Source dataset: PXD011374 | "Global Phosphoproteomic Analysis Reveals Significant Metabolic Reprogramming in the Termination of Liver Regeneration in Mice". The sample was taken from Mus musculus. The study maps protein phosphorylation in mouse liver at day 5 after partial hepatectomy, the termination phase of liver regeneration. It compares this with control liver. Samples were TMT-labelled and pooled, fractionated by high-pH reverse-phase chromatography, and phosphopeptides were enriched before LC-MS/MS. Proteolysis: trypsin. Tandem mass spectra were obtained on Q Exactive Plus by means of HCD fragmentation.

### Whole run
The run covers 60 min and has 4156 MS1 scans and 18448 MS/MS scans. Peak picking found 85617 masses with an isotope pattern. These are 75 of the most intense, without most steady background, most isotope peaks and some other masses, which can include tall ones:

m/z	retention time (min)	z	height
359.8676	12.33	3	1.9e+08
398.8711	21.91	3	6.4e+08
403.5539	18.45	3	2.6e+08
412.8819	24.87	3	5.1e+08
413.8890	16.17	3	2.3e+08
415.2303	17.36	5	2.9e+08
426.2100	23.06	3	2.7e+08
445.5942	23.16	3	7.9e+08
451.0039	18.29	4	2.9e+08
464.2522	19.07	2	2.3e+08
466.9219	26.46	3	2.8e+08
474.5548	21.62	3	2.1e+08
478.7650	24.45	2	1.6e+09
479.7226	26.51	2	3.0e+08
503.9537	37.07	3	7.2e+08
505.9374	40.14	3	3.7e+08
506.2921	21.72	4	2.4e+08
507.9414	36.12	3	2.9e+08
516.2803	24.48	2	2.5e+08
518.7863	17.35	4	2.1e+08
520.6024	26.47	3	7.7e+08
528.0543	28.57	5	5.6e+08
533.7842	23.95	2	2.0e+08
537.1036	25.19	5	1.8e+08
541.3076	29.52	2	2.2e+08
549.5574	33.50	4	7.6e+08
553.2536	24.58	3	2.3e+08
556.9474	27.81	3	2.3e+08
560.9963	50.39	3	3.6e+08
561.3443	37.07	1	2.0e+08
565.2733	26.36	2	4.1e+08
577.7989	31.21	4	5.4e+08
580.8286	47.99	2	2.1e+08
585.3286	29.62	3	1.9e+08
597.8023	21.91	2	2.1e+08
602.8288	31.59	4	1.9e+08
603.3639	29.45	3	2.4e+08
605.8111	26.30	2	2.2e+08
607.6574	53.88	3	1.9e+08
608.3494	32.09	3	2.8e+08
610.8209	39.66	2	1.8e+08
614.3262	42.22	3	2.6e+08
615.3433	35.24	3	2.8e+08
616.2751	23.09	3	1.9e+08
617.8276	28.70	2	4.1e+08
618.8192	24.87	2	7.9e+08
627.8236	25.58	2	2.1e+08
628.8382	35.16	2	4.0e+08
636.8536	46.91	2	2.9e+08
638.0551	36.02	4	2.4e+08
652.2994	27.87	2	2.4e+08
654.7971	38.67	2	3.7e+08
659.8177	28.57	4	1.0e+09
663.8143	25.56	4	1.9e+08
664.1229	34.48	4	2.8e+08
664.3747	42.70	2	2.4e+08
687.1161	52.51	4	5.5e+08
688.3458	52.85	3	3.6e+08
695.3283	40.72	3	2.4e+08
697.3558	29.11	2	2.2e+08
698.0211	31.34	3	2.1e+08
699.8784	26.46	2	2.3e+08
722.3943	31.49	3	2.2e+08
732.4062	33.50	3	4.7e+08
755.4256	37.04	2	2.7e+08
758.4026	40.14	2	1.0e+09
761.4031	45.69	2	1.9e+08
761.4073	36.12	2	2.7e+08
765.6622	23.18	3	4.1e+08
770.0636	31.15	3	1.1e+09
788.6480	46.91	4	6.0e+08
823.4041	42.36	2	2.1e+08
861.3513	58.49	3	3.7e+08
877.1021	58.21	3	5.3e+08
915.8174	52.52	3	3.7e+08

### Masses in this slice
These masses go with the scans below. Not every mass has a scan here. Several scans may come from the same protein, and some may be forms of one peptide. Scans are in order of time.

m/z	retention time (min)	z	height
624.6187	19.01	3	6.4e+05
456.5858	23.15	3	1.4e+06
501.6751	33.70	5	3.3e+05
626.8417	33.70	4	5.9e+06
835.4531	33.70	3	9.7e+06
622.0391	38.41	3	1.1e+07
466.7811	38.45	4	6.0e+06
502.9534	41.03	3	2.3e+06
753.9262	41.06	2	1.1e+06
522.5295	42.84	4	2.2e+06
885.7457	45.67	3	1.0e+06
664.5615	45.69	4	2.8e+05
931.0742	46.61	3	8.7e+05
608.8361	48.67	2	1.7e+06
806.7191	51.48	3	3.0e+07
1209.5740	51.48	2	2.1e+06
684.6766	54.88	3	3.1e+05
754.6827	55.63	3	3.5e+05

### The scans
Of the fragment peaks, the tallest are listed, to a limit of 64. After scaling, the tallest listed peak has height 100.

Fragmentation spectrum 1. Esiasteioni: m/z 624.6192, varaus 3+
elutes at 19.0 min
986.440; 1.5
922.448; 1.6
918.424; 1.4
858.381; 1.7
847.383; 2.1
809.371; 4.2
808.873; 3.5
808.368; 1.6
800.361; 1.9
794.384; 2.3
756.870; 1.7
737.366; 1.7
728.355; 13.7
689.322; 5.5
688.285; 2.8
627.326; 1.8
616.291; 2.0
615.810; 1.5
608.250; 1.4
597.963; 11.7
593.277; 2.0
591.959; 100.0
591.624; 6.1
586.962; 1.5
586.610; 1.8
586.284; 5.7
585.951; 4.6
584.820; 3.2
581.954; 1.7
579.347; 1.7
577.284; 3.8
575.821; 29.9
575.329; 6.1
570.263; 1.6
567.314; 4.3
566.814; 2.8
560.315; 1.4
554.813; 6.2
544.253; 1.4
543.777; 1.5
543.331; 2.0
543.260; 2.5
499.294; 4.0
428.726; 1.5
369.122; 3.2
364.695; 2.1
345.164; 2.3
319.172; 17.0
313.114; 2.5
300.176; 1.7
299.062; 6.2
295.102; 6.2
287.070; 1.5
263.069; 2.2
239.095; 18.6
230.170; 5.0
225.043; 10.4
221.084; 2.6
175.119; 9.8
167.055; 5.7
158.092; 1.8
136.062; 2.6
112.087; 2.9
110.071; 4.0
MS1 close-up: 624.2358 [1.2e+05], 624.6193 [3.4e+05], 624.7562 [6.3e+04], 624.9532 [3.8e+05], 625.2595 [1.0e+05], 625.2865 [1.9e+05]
Interpretation: [TMT6plex]-S[Phospho]GSREQAGTPASDGSR [tentative, 60%] / [TMT6plex]-SGS[Phospho]REQAGTPASDGSR [tentative, 40%]
Too few site-determining ions to place the modification firmly.
Protein: Junction-mediating and -regulatory protein (Jmy, Q9QXM1)
Fragment matches (first sequence): y1 (175.12), y3 (319.17), y7 (689.32), y7++ (345.16), y9 (847.38), y10 (918.42), y1-NH3 (158.09), b4-H3PO4++ (300.18), b5-H3PO4++ (364.70), b6-H3PO4++ (428.73), b11-H3PO4++ (627.33), b13-H3PO4++ (728.36), b14-H3PO4++ (756.87), precursor-H3PO4+++ (591.96), immonium R-NH3 (112.09), intact tag (230.17)

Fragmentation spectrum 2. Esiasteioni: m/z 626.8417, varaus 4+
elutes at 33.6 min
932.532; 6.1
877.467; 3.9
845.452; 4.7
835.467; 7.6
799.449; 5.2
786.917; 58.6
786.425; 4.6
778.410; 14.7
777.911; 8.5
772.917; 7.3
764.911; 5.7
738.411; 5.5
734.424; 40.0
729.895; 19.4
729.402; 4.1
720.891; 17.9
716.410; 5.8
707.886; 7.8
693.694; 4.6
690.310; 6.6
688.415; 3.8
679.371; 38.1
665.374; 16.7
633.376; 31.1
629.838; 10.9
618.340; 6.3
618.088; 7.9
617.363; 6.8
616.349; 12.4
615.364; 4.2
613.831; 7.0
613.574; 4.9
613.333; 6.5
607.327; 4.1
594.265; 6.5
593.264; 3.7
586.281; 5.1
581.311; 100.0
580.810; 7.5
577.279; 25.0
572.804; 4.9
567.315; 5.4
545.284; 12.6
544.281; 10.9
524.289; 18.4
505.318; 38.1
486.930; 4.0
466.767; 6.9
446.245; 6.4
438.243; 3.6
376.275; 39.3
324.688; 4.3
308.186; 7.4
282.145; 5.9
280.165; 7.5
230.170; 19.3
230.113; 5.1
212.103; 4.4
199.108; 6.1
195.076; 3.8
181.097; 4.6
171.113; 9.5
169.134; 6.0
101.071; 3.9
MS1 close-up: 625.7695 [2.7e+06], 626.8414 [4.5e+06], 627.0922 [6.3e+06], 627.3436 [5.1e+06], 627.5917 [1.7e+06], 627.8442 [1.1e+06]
Interpretation: [TMT6plex]-TDEDK[TMT6plex]NPVTNPTTQEK[TMT6plex] [confident, 99%]
Protein: Solute carrier organic anion transporter family member 1B2 (Slco1b2, Q9JJL3)
Fragment matches: y1 (376.28), y2 (505.32), y3 (633.38), y4 (734.42), y5 (835.47), y6 (932.53), y6++ (466.77), b2 (446.25), b4 (690.31), b5++ (524.29), b6++ (581.31), b7++ (629.84), b8++ (679.37), b9++ (729.90), b10++ (786.92), y3-H2O (615.36), y3-NH3 (616.35), y3-H2O++ (308.19), y4-H2O (716.41), b9-H2O++ (720.89), b10-H2O++ (777.91), b10-NH3++ (778.41), int(PT-CO) (171.11), int(PT-H2O) (181.10), int(PT) (199.11), int(NP) (212.10), int(TQ) (230.11), immonium Q (101.07), intact tag (230.17)

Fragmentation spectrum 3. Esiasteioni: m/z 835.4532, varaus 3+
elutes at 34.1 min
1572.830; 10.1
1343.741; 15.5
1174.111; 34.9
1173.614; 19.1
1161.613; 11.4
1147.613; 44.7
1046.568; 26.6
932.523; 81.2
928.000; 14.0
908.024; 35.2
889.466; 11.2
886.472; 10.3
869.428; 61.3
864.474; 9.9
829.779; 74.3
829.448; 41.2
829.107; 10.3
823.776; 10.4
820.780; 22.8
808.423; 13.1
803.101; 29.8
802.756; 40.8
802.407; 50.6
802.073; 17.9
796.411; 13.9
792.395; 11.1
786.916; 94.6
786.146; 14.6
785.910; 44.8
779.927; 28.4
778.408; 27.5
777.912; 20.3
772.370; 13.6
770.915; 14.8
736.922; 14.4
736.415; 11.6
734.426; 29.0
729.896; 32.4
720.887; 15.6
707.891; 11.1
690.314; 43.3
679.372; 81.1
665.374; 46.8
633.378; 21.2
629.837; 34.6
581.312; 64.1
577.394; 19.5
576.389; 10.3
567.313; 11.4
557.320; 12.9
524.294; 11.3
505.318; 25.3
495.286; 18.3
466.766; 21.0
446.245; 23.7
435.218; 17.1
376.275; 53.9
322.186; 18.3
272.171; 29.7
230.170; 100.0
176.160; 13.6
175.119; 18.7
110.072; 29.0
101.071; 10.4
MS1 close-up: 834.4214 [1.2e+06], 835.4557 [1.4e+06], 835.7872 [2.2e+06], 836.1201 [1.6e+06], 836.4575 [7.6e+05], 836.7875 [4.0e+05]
The same neutral mass as scan 2, in a different charge state and at about the same time. Recurring here: scan 2's b9++, b10++, y1, y2, y3, y4, y6 and y6++.
Interpretation: [TMT6plex]-TDEDK[TMT6plex]NPVTNPTTQEK[TMT6plex] [confident, 99%]
Protein: Solute carrier organic anion transporter family member 1B2 (Slco1b2, Q9JJL3)
Fragment matches: y1 (376.28), y2 (505.32), y3 (633.38), y4 (734.43), y6 (932.52), y6++ (466.77), y7 (1046.57), y8 (1147.61), y10 (1343.74), y12++ (908.02), b2 (446.25), b4 (690.31), b5++ (524.29), b6 (1161.61), b6++ (581.31), b7++ (629.84), b8++ (679.37), b9++ (729.90), b10 (1572.83), b10++ (786.92), b9-H2O++ (720.89), b10-H2O++ (777.91), b10-NH3++ (778.41), precursor-H2O+++ (829.45), precursor-NH3+++ (829.78), immonium Q (101.07), intact tag (230.17)

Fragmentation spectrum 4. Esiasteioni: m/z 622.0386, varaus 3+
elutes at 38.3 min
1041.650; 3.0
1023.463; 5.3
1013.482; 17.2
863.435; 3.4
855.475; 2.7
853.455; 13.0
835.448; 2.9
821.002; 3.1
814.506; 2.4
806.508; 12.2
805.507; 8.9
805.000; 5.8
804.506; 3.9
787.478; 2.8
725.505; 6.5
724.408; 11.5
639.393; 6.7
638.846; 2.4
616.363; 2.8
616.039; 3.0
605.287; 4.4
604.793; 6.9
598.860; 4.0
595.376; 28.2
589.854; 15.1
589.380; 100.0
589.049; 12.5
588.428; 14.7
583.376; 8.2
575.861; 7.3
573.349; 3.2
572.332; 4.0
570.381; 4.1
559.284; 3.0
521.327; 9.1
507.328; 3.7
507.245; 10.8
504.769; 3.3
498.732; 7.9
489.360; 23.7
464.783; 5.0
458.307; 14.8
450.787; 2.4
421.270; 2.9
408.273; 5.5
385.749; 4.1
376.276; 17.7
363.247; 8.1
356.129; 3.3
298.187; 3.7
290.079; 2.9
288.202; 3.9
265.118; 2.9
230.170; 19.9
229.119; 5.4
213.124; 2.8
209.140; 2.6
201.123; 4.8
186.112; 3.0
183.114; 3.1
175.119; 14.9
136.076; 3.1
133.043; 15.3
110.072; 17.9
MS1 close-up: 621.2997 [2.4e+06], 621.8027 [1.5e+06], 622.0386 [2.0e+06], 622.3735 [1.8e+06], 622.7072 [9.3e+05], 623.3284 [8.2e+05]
Interpretation: [TMT6plex]-K[TMT6plex]NS[Phospho]ASLHVLK[TMT6plex] [confident, 98%]
Protein: Solute carrier organic anion transporter family member 1B2 (Slco1b2, Q9JJL3)
Fragment matches: y1 (376.28), y2 (489.36), y3 (588.43), y4++ (363.25), b7++ (638.85), b3-H3PO4++ (385.75), b4-H3PO4++ (421.27), b5-H3PO4++ (464.78), b5-H2O++ (504.77), b6-H3PO4 (1041.65), b6-H3PO4++ (521.33), b7-H3PO4++ (589.85), b8-H3PO4++ (639.39), precursor-H3PO4+++ (589.38), precursor-H2O+++ (616.04), precursor-NH3+++ (616.36), int(SL-H2O) (183.11), int(SL) (201.12), immonium H (110.07), intact tag (230.17)

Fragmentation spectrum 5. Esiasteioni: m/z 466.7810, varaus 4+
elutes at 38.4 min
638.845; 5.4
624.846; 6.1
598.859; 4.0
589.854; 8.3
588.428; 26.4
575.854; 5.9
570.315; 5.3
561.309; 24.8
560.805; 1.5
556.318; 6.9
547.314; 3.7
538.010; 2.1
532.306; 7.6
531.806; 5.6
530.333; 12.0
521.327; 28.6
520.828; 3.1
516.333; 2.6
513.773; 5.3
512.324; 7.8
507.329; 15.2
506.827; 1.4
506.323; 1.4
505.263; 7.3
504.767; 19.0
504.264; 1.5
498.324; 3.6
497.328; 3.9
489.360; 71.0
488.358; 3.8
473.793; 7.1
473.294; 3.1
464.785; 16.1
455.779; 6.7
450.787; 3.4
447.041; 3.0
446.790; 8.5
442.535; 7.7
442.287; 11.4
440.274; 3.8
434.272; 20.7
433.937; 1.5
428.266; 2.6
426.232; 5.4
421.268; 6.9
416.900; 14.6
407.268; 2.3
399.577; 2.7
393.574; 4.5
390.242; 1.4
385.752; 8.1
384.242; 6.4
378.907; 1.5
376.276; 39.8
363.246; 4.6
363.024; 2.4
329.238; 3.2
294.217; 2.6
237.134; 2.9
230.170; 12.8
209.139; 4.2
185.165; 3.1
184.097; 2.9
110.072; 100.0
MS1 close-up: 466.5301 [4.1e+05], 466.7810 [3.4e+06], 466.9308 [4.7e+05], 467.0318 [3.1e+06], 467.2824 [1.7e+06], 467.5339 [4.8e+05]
The same neutral mass as scan 4, in a different charge state and at about the same time. Recurring here: that scan's b7++, y1, y2, y3 and y4++.
Interpretation: [TMT6plex]-K[TMT6plex]NS[Phospho]ASLHVLK[TMT6plex] [confident, 98%]
Protein: Solute carrier organic anion transporter family member 1B2 (Slco1b2, Q9JJL3)
Fragment matches: y1 (376.28), y2 (489.36), y3 (588.43), y4++ (363.25), b1++ (294.22), b5++ (513.77), b6++ (570.32), b7++ (638.85), b7+++ (426.23), b3-H3PO4++ (385.75), b4-H3PO4++ (421.27), b5-H3PO4++ (464.79), b5-H2O++ (504.77), b5-NH3++ (505.26), b6-H3PO4++ (521.33), b6-H2O++ (561.31), b7-H3PO4++ (589.85), precursor-H3PO4++++ (442.29), int(HV-CO) (209.14), int(HV) (237.13), immonium H (110.07), intact tag (230.17), precursor-H3PO4++++ isotope (442.54)

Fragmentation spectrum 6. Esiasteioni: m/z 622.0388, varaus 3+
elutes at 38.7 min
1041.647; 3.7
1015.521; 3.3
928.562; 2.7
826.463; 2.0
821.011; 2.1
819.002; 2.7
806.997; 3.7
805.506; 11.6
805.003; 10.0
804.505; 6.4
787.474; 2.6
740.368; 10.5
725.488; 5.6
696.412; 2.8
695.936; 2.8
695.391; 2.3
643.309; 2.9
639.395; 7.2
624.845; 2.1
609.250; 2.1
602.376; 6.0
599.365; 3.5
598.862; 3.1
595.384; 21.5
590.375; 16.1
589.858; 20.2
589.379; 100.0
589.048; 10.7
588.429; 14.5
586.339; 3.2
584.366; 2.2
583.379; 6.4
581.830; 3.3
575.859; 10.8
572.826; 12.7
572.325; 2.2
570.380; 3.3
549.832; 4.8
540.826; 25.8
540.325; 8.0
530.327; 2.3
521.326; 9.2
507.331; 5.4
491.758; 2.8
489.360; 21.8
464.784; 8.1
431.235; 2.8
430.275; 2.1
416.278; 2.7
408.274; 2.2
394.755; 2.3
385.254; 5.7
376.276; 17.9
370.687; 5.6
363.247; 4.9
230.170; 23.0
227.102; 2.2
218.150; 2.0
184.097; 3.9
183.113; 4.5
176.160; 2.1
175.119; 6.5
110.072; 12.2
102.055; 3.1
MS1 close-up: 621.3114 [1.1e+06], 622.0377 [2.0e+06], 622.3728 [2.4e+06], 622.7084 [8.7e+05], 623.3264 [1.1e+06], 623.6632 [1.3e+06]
Same neutral mass as scan 5, at another charge and at about the same time. A modification may sit on another residue here, which would move the fragments between the two sites. Shared peaks include scan 5's y1, y2, y3 and y4++.
Interpretation: [TMT6plex]-K[TMT6plex]NSAS[Phospho]LHVLK[TMT6plex] [confident, 98%]
Protein: Solute carrier organic anion transporter family member 1B2 (Slco1b2, Q9JJL3)
Fragment matches: y1 (376.28), y2 (489.36), y3 (588.43), y4 (725.49), y4++ (363.25), b3++ (394.76), b4++ (430.28), b5-H3PO4 (928.56), b5-H3PO4++ (464.78), b6-H3PO4 (1041.65), b6-H3PO4++ (521.33), b7-H3PO4++ (589.86), b8-H3PO4++ (639.40), b9-H3PO4++ (695.94), precursor-H3PO4+++ (589.38), immonium H (110.07), intact tag (230.17)

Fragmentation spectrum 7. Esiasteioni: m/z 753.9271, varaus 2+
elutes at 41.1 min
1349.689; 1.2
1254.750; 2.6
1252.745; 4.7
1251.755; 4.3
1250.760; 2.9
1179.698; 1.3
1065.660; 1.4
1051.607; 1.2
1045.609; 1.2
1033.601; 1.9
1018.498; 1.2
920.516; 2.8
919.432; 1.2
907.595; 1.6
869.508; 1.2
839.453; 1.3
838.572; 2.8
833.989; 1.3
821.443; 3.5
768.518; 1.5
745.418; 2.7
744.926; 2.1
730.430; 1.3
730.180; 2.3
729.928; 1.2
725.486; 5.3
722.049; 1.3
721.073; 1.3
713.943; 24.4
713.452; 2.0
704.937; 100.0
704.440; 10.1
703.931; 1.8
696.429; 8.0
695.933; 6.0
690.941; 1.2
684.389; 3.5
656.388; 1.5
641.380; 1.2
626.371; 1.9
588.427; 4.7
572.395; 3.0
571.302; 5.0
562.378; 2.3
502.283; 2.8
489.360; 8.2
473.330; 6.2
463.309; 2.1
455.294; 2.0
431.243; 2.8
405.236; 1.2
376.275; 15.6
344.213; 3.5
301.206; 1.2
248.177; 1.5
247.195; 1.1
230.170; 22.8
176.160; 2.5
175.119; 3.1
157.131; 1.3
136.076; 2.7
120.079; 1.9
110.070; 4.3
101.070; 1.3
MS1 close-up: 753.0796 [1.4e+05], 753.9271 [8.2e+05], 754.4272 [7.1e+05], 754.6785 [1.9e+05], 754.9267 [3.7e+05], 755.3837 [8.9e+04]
Against scan 4, the neutral mass is about 357.25 Da lighter. Recurring here: that scan's y1, y2 and y3.
Interpretation: [TMT6plex]-NSAS[Phospho]LHVLK[TMT6plex] [confident, 99%]
Protein: Solute carrier organic anion transporter family member 1B2 (Slco1b2, Q9JJL3)
Fragment matches: y1 (376.28), y2 (489.36), y3 (588.43), y4 (725.49), y5 (838.57), b1 (344.21), b2 (431.24), b3 (502.28), b6 (919.43), b7 (1018.50), y6-H3PO4 (907.60), y8-H3PO4 (1065.66), b4-H3PO4 (571.30), b5-H3PO4 (684.39), b6-H3PO4 (821.44), b7-H3PO4 (920.52), b8-H3PO4 (1033.60), precursor-H3PO4++ (704.94), precursor-H2O++ (744.93), precursor-NH3++ (745.42), immonium H (110.07), intact tag (230.17)

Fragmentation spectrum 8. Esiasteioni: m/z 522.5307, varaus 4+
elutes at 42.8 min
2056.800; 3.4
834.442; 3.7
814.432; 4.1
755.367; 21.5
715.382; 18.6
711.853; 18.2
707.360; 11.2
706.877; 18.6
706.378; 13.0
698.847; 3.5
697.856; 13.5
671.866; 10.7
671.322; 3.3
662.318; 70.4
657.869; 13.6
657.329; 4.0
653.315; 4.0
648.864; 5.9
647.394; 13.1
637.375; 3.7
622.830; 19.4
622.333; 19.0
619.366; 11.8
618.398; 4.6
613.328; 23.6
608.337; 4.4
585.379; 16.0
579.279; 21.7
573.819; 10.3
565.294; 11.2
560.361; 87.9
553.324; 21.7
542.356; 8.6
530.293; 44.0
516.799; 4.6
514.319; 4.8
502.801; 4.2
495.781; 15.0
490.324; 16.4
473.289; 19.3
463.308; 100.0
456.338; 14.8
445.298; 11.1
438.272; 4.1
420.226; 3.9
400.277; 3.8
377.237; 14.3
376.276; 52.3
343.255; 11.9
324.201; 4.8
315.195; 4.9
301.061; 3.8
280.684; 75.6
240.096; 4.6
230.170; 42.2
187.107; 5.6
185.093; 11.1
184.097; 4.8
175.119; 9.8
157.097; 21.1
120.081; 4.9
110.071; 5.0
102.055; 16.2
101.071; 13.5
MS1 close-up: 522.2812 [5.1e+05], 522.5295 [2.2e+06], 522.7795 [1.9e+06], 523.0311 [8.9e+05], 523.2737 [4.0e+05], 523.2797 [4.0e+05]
Interpretation: [TMT6plex]-FLEQSRS[Phospho]PSVSPSK[TMT6plex] [confident, 98%]
Protein: Syndetin (Vps50, Q8CI71)
Fragment matches: y1 (376.28), y2 (463.31), y3 (560.36), y3++ (280.68), y4 (647.39), y4++ (324.20), b1 (377.24), b2 (490.32), b3 (619.37), b6++ (495.78), b7++ (579.28), b9++ (671.32), y2-H2O (445.30), y3-H2O (542.36), y4-H2O++ (315.20), b7-H3PO4++ (530.29), b9-H3PO4++ (622.33), b9-H2O++ (662.32), b10-H3PO4++ (671.87), b10-H2O++ (711.85), b11-H3PO4++ (715.38), b11-H2O++ (755.37), int(PS-CO) (157.10), int(PS) (185.09), int(SV) (187.11), immonium Q (101.07), immonium E (102.06), immonium F (120.08), intact tag (230.17), b9-H3PO4++ isotope (622.83)

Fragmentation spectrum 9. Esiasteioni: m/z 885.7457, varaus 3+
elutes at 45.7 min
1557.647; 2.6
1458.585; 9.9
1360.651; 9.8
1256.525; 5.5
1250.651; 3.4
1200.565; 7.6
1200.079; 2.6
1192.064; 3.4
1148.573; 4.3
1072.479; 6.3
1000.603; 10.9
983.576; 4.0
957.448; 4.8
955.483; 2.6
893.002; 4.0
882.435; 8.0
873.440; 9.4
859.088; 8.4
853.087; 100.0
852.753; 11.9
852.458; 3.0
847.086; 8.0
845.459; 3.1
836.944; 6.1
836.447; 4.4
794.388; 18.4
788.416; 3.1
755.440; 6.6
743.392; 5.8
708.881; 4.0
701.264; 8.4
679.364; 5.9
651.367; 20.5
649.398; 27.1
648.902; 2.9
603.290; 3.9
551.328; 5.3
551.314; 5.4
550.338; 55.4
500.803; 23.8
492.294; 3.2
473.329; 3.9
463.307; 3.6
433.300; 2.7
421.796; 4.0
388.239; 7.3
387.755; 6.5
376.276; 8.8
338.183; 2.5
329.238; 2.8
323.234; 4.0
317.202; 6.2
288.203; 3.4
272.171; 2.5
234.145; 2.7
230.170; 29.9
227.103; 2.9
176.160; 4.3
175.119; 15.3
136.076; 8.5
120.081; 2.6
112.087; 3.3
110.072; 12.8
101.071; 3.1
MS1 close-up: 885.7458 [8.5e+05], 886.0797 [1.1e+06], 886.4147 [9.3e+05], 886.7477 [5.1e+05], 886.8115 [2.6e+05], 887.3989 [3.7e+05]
Interpretation: [TMT6plex]-SAYQDYDS[Phospho]DSDVPEELK[TMT6plex]R [confident, 98%]
Protein: Syndetin (Vps50, Q8CI71)
Fragment matches: y1 (175.12), y3++ (323.23), y4++ (387.76), y6 (1000.60), y6++ (500.80), y7++ (550.34), y9++ (651.37), y10++ (708.88), b1 (317.20), b2 (388.24), b4 (679.36), b5 (794.39), b6 (957.45), b7 (1072.48), y6-NH3 (983.58), y6-NH3++ (492.29), y11-H3PO4++ (743.39), y13-H3PO4++ (882.44), b9-H3PO4 (1256.53), b11-H3PO4 (1458.59), b12-H3PO4 (1557.65), b17-H3PO4++ (1192.06), precursor-H3PO4+++ (853.09), int(PE) (227.10), immonium Q (101.07), immonium R-NH3 (112.09), immonium Y (136.08), intact tag (230.17)

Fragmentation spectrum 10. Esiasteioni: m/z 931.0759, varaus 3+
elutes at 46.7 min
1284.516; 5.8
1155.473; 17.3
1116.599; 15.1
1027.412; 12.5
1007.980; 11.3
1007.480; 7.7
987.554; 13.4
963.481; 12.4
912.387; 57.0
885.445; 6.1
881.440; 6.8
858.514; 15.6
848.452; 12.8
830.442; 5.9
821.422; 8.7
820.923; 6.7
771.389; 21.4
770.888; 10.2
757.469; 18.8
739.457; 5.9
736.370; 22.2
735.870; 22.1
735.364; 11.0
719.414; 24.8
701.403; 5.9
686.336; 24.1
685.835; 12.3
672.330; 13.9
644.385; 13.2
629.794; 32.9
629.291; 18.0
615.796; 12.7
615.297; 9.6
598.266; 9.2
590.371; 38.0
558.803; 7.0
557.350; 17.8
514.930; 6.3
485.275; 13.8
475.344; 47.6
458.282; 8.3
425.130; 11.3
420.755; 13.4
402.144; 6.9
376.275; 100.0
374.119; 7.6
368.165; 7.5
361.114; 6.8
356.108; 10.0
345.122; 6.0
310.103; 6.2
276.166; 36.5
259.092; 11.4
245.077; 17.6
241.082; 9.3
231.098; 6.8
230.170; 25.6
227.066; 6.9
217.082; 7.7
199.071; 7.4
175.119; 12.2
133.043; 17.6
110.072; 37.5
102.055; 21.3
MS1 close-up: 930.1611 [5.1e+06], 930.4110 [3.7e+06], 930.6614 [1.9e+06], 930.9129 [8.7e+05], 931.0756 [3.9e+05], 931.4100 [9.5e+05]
Interpretation: [TMT6plex]-EVVSLTEEC[Carbamidomethyl]C[Carbamidomethyl]AEGADPTC[Carbamidomethyl]YDTR [confident, 99%]
Protein: Vitamin D-binding protein (Gc, P21614)
Fragment matches: y1 (175.12), y2 (276.17), y7 (912.39), y8 (1027.41), y10 (1155.47), y11 (1284.52), b2 (458.28), b3 (557.35), b4 (644.39), b5 (757.47), b6 (858.51), b7 (987.55), b8 (1116.60), b5-H2O (739.46), immonium E (102.06), immonium C(cam) (133.04), intact tag (230.17)

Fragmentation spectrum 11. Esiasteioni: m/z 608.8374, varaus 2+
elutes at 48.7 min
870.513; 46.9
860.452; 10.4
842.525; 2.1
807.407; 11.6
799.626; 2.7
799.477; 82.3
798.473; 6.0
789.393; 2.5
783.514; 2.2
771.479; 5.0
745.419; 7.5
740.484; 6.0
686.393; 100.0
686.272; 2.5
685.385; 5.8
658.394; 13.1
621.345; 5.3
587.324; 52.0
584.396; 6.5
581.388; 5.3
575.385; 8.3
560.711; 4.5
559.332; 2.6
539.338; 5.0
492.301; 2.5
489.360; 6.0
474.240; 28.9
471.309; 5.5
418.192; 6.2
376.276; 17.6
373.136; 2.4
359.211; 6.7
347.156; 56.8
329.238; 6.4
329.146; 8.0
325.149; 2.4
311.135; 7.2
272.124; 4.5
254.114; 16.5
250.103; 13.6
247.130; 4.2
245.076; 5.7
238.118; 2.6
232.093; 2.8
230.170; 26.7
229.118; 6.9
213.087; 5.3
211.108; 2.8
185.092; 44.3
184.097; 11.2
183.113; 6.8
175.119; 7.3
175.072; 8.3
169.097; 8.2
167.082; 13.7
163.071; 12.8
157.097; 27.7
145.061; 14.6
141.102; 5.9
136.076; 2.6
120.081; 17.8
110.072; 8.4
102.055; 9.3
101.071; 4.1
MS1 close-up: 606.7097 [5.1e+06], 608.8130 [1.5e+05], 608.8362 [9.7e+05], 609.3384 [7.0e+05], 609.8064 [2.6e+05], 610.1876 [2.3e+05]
Interpretation: [TMT6plex]-EDLVLAPSSG [confident, 99%]
Protein: Beta-ureidopropionase (Upb1, Q8VC97)
Fragment matches: y2 (163.07), y3 (250.10), y4 (347.16), y5 (418.19), b1 (359.21), b2 (474.24), b3 (587.32), b4 (686.39), b5 (799.48), b6 (870.51), y2-H2O (145.06), y3-H2O (232.09), y4-H2O (329.15), a3 (559.33), a4 (658.39), a5 (771.48), int(AP-CO) (141.10), int(PS-CO) (157.10), int(PS-H2O) (167.08), int(AP) (169.10), int(SS) (175.07), int(PS) (185.09), int(DL) (229.12), int(PSS-H2O) (254.11), int(PSS) (272.12), immonium E (102.06), intact tag (230.17)

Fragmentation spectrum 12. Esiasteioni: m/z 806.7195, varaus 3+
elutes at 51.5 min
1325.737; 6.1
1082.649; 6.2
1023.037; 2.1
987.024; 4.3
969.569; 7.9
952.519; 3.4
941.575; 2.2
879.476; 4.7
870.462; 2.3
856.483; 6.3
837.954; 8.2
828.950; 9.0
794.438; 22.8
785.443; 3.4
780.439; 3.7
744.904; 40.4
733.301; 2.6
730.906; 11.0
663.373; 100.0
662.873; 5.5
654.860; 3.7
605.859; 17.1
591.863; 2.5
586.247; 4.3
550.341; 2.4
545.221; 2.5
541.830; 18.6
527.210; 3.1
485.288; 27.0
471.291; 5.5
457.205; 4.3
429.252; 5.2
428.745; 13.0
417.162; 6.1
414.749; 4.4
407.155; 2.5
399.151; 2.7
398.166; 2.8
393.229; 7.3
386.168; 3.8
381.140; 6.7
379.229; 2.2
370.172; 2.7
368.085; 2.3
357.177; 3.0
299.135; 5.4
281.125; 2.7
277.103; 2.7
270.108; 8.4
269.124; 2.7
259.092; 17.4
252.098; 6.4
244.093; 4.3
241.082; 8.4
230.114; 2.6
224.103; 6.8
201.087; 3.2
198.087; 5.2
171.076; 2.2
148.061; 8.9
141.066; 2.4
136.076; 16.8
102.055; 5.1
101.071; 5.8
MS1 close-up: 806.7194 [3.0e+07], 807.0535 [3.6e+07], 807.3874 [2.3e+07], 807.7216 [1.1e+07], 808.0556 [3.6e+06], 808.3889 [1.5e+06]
Interpretation: [TMT6plex]-RAEAQALLQDYVS[Phospho]TQSAEE [tentative, 45%] / [TMT6plex]-RAEAQALLQDYVSTQS[Phospho]AEE [doubtful, 30%] / [TMT6plex]-RAEAQALLQDYVST[Phospho]QSAEE [doubtful, 20%]
Too few site-determining ions to place the modification firmly.
Protein: Alanyl-tRNA editing protein Aarsd1 (Aarsd1, Q3THG9)
Fragment matches (first sequence): y1 (148.06), y2 (277.10), b5 (785.44), b5++ (393.23), b6 (856.48), b6++ (428.75), b7 (969.57), b7++ (485.29), b8 (1082.65), b8++ (541.83), b9++ (605.86), b10 (1325.74), b10++ (663.37), b11++ (744.90), b12++ (794.44), y2-H2O (259.09), y4-H2O (417.16), y5-H2O (545.22), y7-H3PO4 (733.30), b10-NH3++ (654.86), b13-H3PO4++ (828.95), b14-H3PO4++ (879.48), b16-H3PO4++ (987.02), a7 (941.58), int(AE) (201.09), int(TQ) (230.11), int(QD) (244.09), int(LQD) (357.18), int(QDY) (407.16), immonium Q (101.07), immonium E (102.06), immonium Y (136.08)

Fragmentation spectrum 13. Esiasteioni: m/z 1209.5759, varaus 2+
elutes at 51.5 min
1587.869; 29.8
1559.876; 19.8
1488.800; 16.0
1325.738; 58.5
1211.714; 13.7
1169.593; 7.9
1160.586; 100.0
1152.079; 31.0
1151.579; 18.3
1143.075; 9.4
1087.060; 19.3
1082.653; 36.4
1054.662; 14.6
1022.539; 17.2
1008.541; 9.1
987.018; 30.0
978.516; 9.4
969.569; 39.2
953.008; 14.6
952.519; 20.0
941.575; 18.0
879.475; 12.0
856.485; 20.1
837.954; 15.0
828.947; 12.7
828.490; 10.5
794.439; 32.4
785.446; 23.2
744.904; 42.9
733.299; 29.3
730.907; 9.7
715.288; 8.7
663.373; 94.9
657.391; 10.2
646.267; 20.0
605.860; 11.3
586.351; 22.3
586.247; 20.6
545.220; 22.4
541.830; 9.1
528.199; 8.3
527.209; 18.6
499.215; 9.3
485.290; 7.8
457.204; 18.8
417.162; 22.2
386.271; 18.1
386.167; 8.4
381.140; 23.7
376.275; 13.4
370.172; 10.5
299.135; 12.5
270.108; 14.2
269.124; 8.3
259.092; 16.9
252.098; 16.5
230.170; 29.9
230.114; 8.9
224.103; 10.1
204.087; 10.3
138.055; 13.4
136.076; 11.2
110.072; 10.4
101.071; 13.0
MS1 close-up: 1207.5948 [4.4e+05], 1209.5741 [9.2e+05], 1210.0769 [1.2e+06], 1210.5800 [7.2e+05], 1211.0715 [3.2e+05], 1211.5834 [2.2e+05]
Interpretation: [TMT6plex]-RAEAQALLQDYVSTQS[Phospho]AEE [leaning, 70%] / [TMT6plex]-RAEAQALLQDYVST[Phospho]QSAEE [doubtful, 20%] / [TMT6plex]-RAEAQALLQDYVS[Phospho]TQSAEE [doubtful, 5%]
Too few site-determining ions to place the modification firmly.
Protein: Alanyl-tRNA editing protein Aarsd1 (Aarsd1, Q3THG9)
Fragment matches (first sequence): b1 (386.27), b3 (586.35), b4 (657.39), b5 (785.45), b6 (856.49), b7 (969.57), b8 (1082.65), b9++ (605.86), b10 (1325.74), b10++ (663.37), b11 (1488.80), b11++ (744.90), b12 (1587.87), b12++ (794.44), b13++ (837.95), y2-H2O (259.09), y4-H3PO4 (417.16), y5-H3PO4 (545.22), y6-H3PO4 (646.27), y7-H3PO4 (733.30), b13-H2O++ (828.95), b14-H2O++ (879.48), b16-H3PO4++ (987.02), b17-H3PO4++ (1022.54), b18-H3PO4++ (1087.06), a6 (828.49), a7 (941.58), a8 (1054.66), a12 (1559.88), precursor-H3PO4++ (1160.59), int(TQ) (230.11), immonium Q (101.07), immonium Y (136.08), intact tag (230.17)

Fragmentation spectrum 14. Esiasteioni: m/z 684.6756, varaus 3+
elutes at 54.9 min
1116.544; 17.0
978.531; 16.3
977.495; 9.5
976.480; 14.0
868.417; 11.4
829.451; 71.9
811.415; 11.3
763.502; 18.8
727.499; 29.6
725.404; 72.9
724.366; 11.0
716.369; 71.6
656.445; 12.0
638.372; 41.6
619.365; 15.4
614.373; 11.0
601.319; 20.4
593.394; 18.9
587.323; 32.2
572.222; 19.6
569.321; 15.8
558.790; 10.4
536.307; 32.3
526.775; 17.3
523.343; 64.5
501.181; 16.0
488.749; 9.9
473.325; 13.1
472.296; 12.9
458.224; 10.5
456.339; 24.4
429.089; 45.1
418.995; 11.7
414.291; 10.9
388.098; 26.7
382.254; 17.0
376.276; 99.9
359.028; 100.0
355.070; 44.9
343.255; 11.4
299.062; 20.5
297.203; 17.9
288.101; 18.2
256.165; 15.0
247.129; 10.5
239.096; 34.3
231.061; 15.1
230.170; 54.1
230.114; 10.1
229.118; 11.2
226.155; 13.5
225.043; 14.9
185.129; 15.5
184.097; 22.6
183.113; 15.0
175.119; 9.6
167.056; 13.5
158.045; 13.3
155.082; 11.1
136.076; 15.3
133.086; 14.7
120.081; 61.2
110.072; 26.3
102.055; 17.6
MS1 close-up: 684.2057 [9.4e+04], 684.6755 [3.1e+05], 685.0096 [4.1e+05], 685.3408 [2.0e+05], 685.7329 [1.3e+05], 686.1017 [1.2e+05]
Interpretation: [TMT6plex]-ELDELM[Oxidation]AS[Phospho]LSDFK[TMT6plex] [confident, 98%]
Protein: Paxillin (Pxn, Q8VI36)
Fragment matches: y1 (376.28), y2 (523.34), y3 (638.37), y4 (725.40), b2 (472.30), b3 (587.32), b4 (716.37), b5 (829.45), b6 (976.48), b8-H3PO4 (1116.54), immonium E (102.06), immonium F (120.08), intact tag (230.17)

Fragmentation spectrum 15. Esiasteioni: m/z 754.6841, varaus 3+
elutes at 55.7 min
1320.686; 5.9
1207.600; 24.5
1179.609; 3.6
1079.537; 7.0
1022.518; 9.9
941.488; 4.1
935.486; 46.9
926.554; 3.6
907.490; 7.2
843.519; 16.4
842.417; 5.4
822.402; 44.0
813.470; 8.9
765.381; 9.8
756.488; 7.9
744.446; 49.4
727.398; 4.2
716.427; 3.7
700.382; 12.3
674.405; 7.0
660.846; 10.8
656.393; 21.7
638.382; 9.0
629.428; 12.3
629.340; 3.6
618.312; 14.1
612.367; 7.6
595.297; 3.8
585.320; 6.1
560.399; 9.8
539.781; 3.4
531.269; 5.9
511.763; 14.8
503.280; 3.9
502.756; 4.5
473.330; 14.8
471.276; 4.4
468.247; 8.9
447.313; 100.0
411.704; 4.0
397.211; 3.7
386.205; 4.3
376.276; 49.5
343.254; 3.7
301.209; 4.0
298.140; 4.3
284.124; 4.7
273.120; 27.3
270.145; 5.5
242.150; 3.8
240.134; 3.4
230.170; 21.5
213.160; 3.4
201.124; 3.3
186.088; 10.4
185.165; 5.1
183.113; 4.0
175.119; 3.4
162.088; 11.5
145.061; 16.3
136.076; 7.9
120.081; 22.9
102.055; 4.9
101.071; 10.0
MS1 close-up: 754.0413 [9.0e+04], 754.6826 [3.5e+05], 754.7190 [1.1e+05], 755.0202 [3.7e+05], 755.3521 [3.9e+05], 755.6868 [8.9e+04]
Interpretation: [TMT6plex]-AEAQALLQDYVSTQS[Phospho]AEE [tentative, 45%] / [TMT6plex]-AEAQALLQDYVS[Phospho]TQSAEE [doubtful, 20%] / [TMT6plex]-AEAQALLQDYVST[Phospho]QSAEE [doubtful, 10%] / [TMT6plex]-AEAQALLQDY[Phospho]VSTQSAEE [doubtful, 10%]
Too few site-determining ions to place the modification firmly.
Protein: Alanyl-tRNA editing protein Aarsd1 (Aarsd1, Q3THG9)
Fragment matches (first sequence): b1 (301.21), b4 (629.34), b5 (700.38), b6 (813.47), b7 (926.55), immonium Q (101.07), immonium E (102.06), immonium Y (136.08), intact tag (230.17)

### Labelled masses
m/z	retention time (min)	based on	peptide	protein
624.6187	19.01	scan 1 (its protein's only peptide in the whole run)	[TMT6plex]-S[Phospho]GSREQAGTPASDGSR (site uncertain)	Jmy (rests on one peptide)
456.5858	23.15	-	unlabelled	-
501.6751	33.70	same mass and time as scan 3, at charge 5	[TMT6plex]-TDEDK[TMT6plex]NPVTNPTTQEK[TMT6plex]	Slco1b2
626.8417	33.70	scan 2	[TMT6plex]-TDEDK[TMT6plex]NPVTNPTTQEK[TMT6plex]	Slco1b2
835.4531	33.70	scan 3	[TMT6plex]-TDEDK[TMT6plex]NPVTNPTTQEK[TMT6plex]	Slco1b2
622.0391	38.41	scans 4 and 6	[TMT6plex]-K[TMT6plex]NS[Phospho]ASLHVLK[TMT6plex]	Slco1b2
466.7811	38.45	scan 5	[TMT6plex]-K[TMT6plex]NS[Phospho]ASLHVLK[TMT6plex]	Slco1b2
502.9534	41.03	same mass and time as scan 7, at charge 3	[TMT6plex]-NSAS[Phospho]LHVLK[TMT6plex]	Slco1b2
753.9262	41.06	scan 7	[TMT6plex]-NSAS[Phospho]LHVLK[TMT6plex]	Slco1b2
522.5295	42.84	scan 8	[TMT6plex]-FLEQSRS[Phospho]PSVSPSK[TMT6plex]	Vps50
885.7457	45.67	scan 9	[TMT6plex]-SAYQDYDS[Phospho]DSDVPEELK[TMT6plex]R	Vps50
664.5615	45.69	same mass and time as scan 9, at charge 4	[TMT6plex]-SAYQDYDS[Phospho]DSDVPEELK[TMT6plex]R	Vps50
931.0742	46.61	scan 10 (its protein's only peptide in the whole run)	[TMT6plex]-EVVSLTEEC[Carbamidomethyl]C[Carbamidomethyl]AEGADPTC[Carbamidomethyl]YDTR	Gc (rests on one peptide)
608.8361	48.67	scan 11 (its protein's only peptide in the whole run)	[TMT6plex]-EDLVLAPSSG	Upb1 (rests on one peptide)
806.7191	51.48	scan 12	[TMT6plex]-RAEAQALLQDYVS[Phospho]TQSAEE (site uncertain)	Aarsd1
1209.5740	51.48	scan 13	[TMT6plex]-RAEAQALLQDYVSTQS[Phospho]AEE (site uncertain)	Aarsd1
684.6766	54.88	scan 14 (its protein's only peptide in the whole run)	[TMT6plex]-ELDELM[Oxidation]AS[Phospho]LSDFK[TMT6plex]	Pxn (rests on one peptide)
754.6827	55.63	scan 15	[TMT6plex]-AEAQALLQDYVSTQS[Phospho]AEE (site uncertain)	Aarsd1

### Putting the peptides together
- Scans 2, 3, 4, 5, 6 and 7: 3 peptides of Solute carrier organic anion transporter family member 1B2 (Slco1b2, Q9JJL3). These scans cover residues 286-311 of its 689 residues.
- Scans 8 and 9: 2 peptides of Syndetin (Vps50, Q8CI71). These scans cover residues 488-501 and 552-569 of its 964 residues.
- Scans 12, 13 and 15: 2 peptides of Alanyl-tRNA editing protein Aarsd1 (Aarsd1, Q3THG9). These scans cover residues 394-412 of its 412 residues.